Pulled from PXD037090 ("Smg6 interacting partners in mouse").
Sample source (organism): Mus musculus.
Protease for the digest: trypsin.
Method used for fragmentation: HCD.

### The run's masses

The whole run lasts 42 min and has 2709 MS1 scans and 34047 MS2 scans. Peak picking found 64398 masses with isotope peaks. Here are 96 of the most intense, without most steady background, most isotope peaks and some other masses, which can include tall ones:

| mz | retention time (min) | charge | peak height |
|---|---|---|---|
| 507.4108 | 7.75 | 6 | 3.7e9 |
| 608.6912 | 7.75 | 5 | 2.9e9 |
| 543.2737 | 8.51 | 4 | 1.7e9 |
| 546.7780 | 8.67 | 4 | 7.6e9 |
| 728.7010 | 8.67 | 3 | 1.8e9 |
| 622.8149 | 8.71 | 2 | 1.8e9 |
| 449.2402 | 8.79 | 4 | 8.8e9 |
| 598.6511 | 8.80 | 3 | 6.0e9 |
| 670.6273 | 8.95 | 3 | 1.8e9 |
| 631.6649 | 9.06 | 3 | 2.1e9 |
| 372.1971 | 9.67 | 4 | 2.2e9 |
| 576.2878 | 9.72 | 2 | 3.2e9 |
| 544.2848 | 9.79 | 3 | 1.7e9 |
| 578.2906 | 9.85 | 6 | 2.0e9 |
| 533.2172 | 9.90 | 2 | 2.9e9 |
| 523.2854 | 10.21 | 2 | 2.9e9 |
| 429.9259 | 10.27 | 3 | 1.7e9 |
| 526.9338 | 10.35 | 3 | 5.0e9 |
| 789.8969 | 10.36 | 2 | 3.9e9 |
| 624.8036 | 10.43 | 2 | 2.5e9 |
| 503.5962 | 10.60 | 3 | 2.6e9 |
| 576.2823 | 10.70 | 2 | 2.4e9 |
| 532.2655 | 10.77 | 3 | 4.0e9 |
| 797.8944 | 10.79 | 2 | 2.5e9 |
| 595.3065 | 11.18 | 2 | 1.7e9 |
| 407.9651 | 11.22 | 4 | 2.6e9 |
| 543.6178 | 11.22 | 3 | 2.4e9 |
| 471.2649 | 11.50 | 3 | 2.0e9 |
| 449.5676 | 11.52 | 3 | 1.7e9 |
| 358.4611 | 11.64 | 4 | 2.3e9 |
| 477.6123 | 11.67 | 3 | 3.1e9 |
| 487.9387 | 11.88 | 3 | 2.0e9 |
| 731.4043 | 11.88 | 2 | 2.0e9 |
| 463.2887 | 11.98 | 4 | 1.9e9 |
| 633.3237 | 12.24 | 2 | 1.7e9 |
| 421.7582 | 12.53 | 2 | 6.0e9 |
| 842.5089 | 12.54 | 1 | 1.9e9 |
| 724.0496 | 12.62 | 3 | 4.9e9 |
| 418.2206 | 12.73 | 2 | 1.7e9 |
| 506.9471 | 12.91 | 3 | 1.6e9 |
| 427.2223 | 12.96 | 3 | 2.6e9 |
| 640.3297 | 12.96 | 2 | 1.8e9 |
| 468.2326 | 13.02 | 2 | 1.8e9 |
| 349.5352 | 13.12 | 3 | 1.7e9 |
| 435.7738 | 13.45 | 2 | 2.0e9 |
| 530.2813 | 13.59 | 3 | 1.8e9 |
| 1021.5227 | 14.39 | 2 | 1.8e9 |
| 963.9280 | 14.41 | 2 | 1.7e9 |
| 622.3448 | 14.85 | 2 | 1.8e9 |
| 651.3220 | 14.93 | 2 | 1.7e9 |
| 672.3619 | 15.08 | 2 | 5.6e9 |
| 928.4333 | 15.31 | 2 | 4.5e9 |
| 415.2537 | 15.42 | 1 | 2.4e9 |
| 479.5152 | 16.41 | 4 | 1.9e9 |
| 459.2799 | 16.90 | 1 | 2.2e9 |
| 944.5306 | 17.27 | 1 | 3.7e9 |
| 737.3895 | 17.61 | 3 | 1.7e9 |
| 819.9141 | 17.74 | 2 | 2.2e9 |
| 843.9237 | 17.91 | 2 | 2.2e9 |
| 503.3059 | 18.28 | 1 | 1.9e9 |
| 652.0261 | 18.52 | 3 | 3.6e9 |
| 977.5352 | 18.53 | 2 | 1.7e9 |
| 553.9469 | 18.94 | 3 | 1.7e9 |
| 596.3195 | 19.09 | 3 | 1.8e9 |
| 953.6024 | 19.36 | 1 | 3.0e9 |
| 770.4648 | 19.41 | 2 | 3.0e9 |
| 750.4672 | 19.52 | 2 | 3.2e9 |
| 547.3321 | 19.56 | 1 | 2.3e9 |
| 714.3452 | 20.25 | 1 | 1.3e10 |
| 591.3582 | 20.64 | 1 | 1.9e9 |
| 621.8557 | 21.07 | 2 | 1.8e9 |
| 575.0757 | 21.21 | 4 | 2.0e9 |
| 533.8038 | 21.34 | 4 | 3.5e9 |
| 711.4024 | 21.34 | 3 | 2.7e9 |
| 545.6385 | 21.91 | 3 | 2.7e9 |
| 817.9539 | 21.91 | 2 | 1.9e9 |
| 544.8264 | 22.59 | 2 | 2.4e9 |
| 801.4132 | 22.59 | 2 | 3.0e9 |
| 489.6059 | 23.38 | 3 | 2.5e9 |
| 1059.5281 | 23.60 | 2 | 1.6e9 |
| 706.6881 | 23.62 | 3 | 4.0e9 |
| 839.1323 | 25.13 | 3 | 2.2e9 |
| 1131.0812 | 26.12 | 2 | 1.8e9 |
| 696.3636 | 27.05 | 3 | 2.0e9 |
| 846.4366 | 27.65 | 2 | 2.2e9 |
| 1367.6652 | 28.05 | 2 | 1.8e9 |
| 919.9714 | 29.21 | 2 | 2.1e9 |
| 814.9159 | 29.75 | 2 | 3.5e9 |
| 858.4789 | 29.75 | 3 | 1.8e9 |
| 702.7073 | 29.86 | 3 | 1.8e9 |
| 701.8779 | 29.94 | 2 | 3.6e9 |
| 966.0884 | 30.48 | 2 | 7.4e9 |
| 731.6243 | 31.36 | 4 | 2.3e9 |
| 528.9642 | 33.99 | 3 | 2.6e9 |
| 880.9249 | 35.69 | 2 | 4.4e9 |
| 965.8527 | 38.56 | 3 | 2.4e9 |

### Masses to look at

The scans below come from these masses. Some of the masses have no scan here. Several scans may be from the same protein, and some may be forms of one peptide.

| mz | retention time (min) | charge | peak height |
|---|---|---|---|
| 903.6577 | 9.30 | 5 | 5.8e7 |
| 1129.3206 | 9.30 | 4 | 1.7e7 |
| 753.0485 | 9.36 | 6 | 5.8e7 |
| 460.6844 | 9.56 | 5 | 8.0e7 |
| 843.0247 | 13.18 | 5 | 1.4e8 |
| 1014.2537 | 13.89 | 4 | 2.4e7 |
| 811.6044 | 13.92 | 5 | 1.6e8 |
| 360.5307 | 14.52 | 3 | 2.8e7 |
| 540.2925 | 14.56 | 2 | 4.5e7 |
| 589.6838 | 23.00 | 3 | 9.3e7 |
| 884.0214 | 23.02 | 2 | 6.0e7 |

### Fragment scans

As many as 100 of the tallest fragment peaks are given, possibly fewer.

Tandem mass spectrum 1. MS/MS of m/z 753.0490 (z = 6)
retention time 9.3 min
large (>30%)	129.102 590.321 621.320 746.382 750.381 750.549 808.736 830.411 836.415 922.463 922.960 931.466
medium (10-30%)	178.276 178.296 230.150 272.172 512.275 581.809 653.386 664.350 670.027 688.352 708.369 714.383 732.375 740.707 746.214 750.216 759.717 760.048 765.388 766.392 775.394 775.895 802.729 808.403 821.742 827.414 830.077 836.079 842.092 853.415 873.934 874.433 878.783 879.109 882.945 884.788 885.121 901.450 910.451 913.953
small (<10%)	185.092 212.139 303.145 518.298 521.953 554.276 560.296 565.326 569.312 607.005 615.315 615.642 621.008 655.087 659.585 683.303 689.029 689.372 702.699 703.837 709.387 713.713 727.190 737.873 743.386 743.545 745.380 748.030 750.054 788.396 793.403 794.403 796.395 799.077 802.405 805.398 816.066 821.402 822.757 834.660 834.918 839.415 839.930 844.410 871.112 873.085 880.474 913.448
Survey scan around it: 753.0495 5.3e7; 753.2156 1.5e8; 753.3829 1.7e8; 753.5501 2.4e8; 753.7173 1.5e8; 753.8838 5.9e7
First choice: YRRPFRPRPPQQPTTEGGDGETKPSQGPTDGSRPEPQRPR (90%)
Protein: Y-box-binding protein 2 (Ybx2, Q9Z2C8)
Annotated peaks: {"y2": 272.172, "y5": 653.386, "y8²⁺": 518.298, "y10²⁺": 590.321, "y14²⁺": 775.394, "y15²⁺": 839.415, "y16²⁺": 882.945, "y17²⁺": 931.466, "y17³⁺": 621.320, "y20³⁺": 740.707, "y21³⁺": 759.717, "y24³⁺": 836.079, "b8²⁺": 565.326, "b16³⁺": 670.027, "b17³⁺": 689.029, "b19³⁺": 746.382, "b20³⁺": 765.388, "b21³⁺": 808.403, "b22³⁺": 842.092, "b23³⁺": 884.788, "y10-NH3²⁺": 581.809, "y13-H2O²⁺": 737.873, "y14-H2O²⁺": 766.392, "y15-H2O²⁺": 830.411, "y16-H2O²⁺": 873.934, "y16-NH3²⁺": 874.433, "y17-H2O²⁺": 922.463, "y17-NH3²⁺": 922.960, "b2-NH3": 303.145, "b14-H2O²⁺": 880.474, "p-H2O⁶⁺": 750.054, "p-NH3⁶⁺": 750.216, "internal PS": 185.092, "internal TK-H2O": 212.139, "internal TK": 230.150, "p-NH3⁶⁺ isotope": 750.381, "p-NH3⁶⁺ 2nd isotope": 750.549, "y21³⁺ isotope": 760.048, "y14²⁺ isotope": 775.895, "b21³⁺ isotope": 808.736, "y24³⁺ isotope": 836.415, "b23³⁺ isotope": 885.121}

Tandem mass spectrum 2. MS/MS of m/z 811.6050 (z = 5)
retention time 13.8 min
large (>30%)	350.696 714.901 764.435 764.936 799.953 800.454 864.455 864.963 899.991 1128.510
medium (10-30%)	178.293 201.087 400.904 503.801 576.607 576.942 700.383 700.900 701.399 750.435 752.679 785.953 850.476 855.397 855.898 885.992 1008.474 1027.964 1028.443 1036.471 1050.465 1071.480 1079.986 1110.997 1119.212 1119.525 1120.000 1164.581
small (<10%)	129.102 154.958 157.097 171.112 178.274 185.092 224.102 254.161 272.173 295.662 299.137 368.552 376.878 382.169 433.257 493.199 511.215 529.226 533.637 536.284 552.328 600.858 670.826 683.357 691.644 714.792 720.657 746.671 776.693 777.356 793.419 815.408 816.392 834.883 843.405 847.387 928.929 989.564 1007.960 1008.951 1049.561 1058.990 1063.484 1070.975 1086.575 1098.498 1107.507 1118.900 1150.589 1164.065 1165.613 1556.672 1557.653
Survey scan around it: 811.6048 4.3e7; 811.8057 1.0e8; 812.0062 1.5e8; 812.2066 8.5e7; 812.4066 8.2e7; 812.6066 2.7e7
First choice: FIPRPRPAAPPPMVAEAPSGGTEPGSEGERAEDSGQRPR (90%)
Protein: Y-box-binding protein 2 (Ybx2, Q9Z2C8)
Annotated peaks: {"y2": 272.173, "y6": 700.383, "y6²⁺": 350.696, "y7": 815.408, "y16³⁺": 576.607, "y17²⁺": 928.929, "y19²⁺": 1007.960, "y20²⁺": 1036.471, "y21²⁺": 1079.986, "y22²⁺": 1128.510, "y22³⁺": 752.679, "b9²⁺": 503.801, "b10²⁺": 552.328, "b10³⁺": 368.552, "b11²⁺": 600.858, "b11³⁺": 400.904, "b12³⁺": 433.257, "b13²⁺": 714.901, "b14²⁺": 764.435, "b15²⁺": 799.953, "b15³⁺": 533.637, "b17²⁺": 899.991, "y2-H2O": 254.161, "y6-NH3": 683.357, "y12-NH3²⁺": 670.826, "y16-H2O²⁺": 855.397, "y16-NH3²⁺": 855.898, "y20-NH3²⁺": 1027.964, "y21-H2O²⁺": 1070.975, "y21-NH3²⁺": 1071.480, "y22-NH3²⁺": 1120.000, "b6-NH3": 750.435, "b9-NH3": 989.564, "internal PS-CO": 157.097, "internal VA": 171.112, "internal PS": 185.092, "internal AE": 201.087, "internal PSGG": 299.137, "internal PSGGTE": 529.226, "y16³⁺ isotope": 576.942, "b14²⁺ isotope": 764.936, "b15²⁺ isotope": 800.454}

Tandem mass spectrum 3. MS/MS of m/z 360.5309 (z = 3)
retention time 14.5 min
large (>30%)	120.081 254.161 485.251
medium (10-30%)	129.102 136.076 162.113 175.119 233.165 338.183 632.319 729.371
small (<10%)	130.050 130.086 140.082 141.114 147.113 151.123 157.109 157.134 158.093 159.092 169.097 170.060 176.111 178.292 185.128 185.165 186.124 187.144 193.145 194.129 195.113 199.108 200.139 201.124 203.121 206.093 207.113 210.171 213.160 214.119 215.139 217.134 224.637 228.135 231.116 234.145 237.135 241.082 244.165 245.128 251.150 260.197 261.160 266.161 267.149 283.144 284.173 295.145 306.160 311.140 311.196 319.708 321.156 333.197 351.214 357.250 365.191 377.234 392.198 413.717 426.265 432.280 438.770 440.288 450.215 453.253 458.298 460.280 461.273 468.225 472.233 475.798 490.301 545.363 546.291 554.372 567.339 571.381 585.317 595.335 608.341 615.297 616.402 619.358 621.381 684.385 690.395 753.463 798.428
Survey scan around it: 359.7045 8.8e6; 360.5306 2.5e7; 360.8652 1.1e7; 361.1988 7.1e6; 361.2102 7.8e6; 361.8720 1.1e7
First choice: RPPPFFYR (99%)
Protein: Y-box-binding protein 2 (Ybx2, Q9Z2C8)
Annotated peaks: {"y1": 175.119, "y2": 338.183, "y3": 485.251, "y4": 632.319, "y5": 729.371, "y5²⁺": 365.191, "y6²⁺": 413.717, "b2": 254.161, "b3": 351.214, "b3²⁺": 176.111, "b4²⁺": 224.637, "b5": 595.335, "y1-H2O": 157.109, "y1-NH3": 158.093, "y2-NH3": 321.156, "y3-NH3": 468.225, "y4-NH3": 615.297, "b2-NH3": 237.135, "a5": 567.339, "internal PP": 195.113, "internal PF-CO": 217.134, "internal PF": 245.128, "internal FF-CO": 267.149, "internal FY-CO": 283.144, "internal FF": 295.145, "internal FY": 311.140, "internal PFF": 392.198, "immonium F": 120.081, "immonium Y": 136.076}
Another precursor seems to contribute: AIVNVIGMHK/3 at m/z 361.21, with y1 147.113, b2 185.128, y2 284.173, y4 472.233, y5 585.317, y6 684.385, y7 798.428

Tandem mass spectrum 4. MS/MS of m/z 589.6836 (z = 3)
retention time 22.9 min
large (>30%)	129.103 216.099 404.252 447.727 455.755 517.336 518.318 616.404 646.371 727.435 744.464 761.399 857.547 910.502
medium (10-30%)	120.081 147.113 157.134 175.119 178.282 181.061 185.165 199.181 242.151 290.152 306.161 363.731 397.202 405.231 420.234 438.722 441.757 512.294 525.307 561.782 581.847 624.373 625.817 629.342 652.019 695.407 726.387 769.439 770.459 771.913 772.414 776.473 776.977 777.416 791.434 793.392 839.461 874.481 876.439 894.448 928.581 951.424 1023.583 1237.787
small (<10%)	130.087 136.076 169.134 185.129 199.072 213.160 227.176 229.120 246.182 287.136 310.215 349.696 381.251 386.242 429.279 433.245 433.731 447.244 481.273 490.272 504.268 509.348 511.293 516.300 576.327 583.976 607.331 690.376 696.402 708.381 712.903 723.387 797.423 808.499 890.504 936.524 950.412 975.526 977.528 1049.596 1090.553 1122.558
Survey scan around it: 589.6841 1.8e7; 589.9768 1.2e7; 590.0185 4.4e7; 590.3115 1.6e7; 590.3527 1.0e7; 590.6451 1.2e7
First choice: SQADKPVLAIQVLGTVK (99%)
Protein: Y-box-binding protein 2 (Ybx2, Q9Z2C8)
Annotated peaks: {"y1": 147.113, "y2": 246.182, "y4": 404.252, "y5": 517.336, "y6": 616.404, "y7": 744.464, "y8": 857.547, "y8²⁺": 429.279, "y9": 928.581, "y12": 1237.787, "y15²⁺": 776.473, "b2": 216.099, "b3": 287.136, "b7": 726.387, "b8": 839.461, "b8²⁺": 420.234, "b9": 910.502, "b9²⁺": 455.755, "b10": 1023.583, "b10²⁺": 512.294, "b11²⁺": 576.327, "y1-H2O": 129.103, "y1-NH3": 130.087, "y4-H2O": 386.242, "y7-NH3": 727.435, "y7-H2O²⁺": 363.731, "b2-NH3": 199.072, "b9-NH3²⁺": 447.244, "internal LA-CO": 157.134, "internal LA": 185.129, "internal VL-CO": 185.165, "internal VL": 213.160, "internal IQ": 242.151, "internal PVL": 310.215, "internal PVLA": 381.251, "y15²⁺ isotope": 776.977}

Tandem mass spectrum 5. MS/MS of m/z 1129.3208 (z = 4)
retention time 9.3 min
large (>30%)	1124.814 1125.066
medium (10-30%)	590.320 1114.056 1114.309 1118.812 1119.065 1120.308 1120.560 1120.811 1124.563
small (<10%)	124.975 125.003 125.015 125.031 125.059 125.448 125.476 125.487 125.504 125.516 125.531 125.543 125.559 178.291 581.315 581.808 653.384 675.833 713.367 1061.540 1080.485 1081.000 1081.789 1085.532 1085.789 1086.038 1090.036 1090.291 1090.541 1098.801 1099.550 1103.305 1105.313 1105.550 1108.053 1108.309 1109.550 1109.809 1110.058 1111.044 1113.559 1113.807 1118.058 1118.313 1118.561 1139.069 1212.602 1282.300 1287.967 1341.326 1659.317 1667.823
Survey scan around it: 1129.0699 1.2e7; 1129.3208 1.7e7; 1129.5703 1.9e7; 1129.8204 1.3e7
First choice: YRRPFRPRPPQQPTTEGGDGETKPSQGPTDGSRPEPQRPR at M+1 (60%); alternatively anything else (40%)
Protein: Y-box-binding protein 2 (Ybx2, Q9Z2C8), if the peptide is right
Annotated peaks: {"y5": 653.384, "y10²⁺": 590.320, "y21²⁺": 1139.069, "b19²⁺": 1119.065, "b30²⁺": 1667.823, "y10-H2O²⁺": 581.315, "y10-NH3²⁺": 581.808, "b19-H2O²⁺": 1110.058, "b30-NH3²⁺": 1659.317, "p-H2O⁴⁺": 1124.563, "p-NH3⁴⁺": 1124.814, "p-NH3⁴⁺ isotope": 1125.066}

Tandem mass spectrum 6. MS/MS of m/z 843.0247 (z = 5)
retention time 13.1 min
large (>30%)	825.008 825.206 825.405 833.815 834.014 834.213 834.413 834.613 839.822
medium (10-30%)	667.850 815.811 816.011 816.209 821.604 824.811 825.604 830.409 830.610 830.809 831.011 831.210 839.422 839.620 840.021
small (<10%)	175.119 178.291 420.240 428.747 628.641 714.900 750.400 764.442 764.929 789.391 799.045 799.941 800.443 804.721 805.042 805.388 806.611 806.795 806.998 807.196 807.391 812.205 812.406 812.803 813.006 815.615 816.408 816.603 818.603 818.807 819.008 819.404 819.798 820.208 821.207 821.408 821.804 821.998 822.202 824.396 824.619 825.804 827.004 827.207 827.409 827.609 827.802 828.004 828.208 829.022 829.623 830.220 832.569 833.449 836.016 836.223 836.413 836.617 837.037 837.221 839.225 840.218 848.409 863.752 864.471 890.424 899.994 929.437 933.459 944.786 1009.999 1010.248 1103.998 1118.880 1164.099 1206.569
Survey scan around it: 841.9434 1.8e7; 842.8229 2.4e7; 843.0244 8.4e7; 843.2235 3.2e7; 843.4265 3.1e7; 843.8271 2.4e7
First choice: FIPRPRPAAPPPMVAEAPSGGTEPGSEGERAEDSGQRPRR at M+1 (60%); alternatively anything else (40%)
Protein: Y-box-binding protein 2 (Ybx2, Q9Z2C8), if the peptide is right
Annotated peaks: {"y1": 175.119, "y7²⁺": 428.747, "y17³⁺": 628.641, "y23²⁺": 1206.569, "y23³⁺": 804.721, "b13²⁺": 714.900, "b14²⁺": 764.442, "b16²⁺": 864.471, "b17²⁺": 899.994, "b23²⁺": 1164.099, "b33³⁺": 1118.880, "y17-H2O²⁺": 933.459, "p-H2O⁵⁺": 839.225, "p-NH3⁵⁺": 839.422, "p-NH3⁵⁺ isotope": 839.620, "p-NH3⁵⁺ 2nd isotope": 839.822, "p-NH3⁵⁺ 3rd isotope": 840.021}

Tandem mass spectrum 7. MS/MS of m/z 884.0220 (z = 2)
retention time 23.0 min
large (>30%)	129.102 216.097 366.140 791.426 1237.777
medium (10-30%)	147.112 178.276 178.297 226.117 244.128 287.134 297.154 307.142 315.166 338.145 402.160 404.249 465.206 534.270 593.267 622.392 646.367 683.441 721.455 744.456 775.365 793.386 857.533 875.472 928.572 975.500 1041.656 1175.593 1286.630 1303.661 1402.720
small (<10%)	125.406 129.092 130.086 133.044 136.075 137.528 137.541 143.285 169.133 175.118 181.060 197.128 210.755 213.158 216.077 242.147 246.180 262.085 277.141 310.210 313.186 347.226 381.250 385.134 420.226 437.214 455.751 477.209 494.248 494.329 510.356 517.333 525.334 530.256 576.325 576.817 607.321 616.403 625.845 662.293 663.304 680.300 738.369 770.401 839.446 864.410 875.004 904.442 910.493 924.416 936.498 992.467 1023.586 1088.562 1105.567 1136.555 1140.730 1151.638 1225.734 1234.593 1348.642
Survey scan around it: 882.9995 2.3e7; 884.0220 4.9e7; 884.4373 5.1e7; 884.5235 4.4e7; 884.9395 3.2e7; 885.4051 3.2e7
Same neutral mass as scan 4, in a different charge state and at about the same time. Recurring here: that scan's y2, y4, y5, y6, y7, y8, y9 and y12.
First choice: SQADKPVLAIQVLGTVK (99%)
Protein: Y-box-binding protein 2 (Ybx2, Q9Z2C8)
Annotated peaks: {"y1": 147.112, "y2": 246.180, "y3": 347.226, "y4": 404.249, "y5": 517.333, "y6": 616.403, "y7": 744.456, "y8": 857.533, "y9": 928.572, "y10": 1041.656, "y11": 1140.730, "y12": 1237.777, "y13²⁺": 683.441, "b2": 216.097, "b3": 287.134, "b4": 402.160, "b5": 530.256, "b9": 910.493, "b9²⁺": 455.751, "b10": 1023.586, "b11": 1151.638, "b11²⁺": 576.325, "y1-H2O": 129.102, "y1-NH3": 130.086, "b4-NH3": 385.134, "p-H2O²⁺": 875.004, "internal PVL": 310.210, "internal AIQ": 313.186, "internal ADK": 315.166, "internal PVLA": 381.250, "internal PVLAI": 494.329, "internal PVLAIQ": 622.392}

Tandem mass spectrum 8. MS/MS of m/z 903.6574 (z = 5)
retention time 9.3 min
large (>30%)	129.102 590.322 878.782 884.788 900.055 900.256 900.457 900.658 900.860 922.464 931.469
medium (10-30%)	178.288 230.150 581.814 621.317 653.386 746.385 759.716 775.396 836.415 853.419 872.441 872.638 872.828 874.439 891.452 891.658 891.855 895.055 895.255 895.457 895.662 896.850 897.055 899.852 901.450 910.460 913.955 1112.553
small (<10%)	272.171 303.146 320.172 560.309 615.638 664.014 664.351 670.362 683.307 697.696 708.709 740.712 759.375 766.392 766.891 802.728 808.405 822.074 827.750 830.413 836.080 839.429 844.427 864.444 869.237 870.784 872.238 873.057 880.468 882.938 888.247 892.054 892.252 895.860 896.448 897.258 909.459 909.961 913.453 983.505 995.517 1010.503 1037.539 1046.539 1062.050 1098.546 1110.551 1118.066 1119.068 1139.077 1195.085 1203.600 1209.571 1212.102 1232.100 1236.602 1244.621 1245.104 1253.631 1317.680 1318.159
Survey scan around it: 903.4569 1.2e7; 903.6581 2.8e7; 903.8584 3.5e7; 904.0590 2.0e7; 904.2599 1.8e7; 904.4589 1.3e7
First choice: YRRPFRPRPPQQPTTEGGDGETKPSQGPTDGSRPEPQRPR at M+1 (85%); alternatively anything else (15%)
Protein: Y-box-binding protein 2 (Ybx2, Q9Z2C8)
Annotated peaks: {"y2": 272.171, "y5": 653.386, "y10²⁺": 590.322, "y14²⁺": 775.396, "y15²⁺": 839.429, "y16²⁺": 882.938, "y17²⁺": 931.469, "y17³⁺": 621.317, "y18²⁺": 995.517, "y18³⁺": 664.014, "y19³⁺": 697.696, "y20²⁺": 1110.551, "y20³⁺": 740.712, "y21²⁺": 1139.077, "y21³⁺": 759.716, "y24³⁺": 836.080, "b2": 320.172, "b19²⁺": 1119.068, "b19³⁺": 746.385, "b21²⁺": 1212.102, "b21³⁺": 808.405, "b23³⁺": 884.788, "b34³⁺": 1244.621, "y10-NH3²⁺": 581.814, "y14-H2O²⁺": 766.392, "y14-NH3²⁺": 766.891, "y15-H2O²⁺": 830.413, "y16-NH3²⁺": 874.439, "y17-H2O²⁺": 922.464, "y19-NH3²⁺": 1037.539, "y24-NH3²⁺": 1245.104, "b2-NH3": 303.146, "b21-NH3²⁺": 1203.600, "b22-H2O²⁺": 1253.631, "b23-H2O²⁺": 1317.680, "b23-NH3²⁺": 1318.159, "p-H2O⁵⁺": 899.852, "p-NH3⁵⁺": 900.055, "internal TK": 230.150, "y18³⁺ isotope": 664.351, "y24³⁺ isotope": 836.415, "p-NH3⁵⁺ isotope": 900.256, "p-NH3⁵⁺ 2nd isotope": 900.457, "p-NH3⁵⁺ 3rd isotope": 900.658}

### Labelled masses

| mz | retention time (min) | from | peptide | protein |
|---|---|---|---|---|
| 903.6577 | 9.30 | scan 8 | YRRPFRPRPPQQPTTEGGDGETKPSQGPTDGSRPEPQRPR at M+1 | Ybx2 |
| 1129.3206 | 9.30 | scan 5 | YRRPFRPRPPQQPTTEGGDGETKPSQGPTDGSRPEPQRPR at M+1 (uncertain) | Ybx2, if the peptide is right |
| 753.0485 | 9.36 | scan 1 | YRRPFRPRPPQQPTTEGGDGETKPSQGPTDGSRPEPQRPR | Ybx2 |
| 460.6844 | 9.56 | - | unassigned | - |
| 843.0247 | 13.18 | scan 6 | FIPRPRPAAPPPMVAEAPSGGTEPGSEGERAEDSGQRPRR at M+1 (uncertain) | Ybx2, if the peptide is right |
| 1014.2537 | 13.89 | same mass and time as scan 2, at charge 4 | FIPRPRPAAPPPMVAEAPSGGTEPGSEGERAEDSGQRPR | Ybx2 |
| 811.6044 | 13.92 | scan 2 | FIPRPRPAAPPPMVAEAPSGGTEPGSEGERAEDSGQRPR | Ybx2 |
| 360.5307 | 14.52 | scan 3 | RPPPFFYR | Ybx2 |
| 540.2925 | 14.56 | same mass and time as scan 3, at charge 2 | RPPPFFYR | Ybx2 |
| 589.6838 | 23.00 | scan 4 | SQADKPVLAIQVLGTVK | Ybx2 |
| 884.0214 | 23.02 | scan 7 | SQADKPVLAIQVLGTVK | Ybx2 |

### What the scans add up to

- Scans 1, 2, 3, 4, 7 and 8: 4 peptides of Y-box-binding protein 2 (Ybx2, Q9Z2C8). These scans cover residues 85-101, 185-223, 226-233 and 283-322 of its 360 residues. Scans 5 and 6 may belong here too.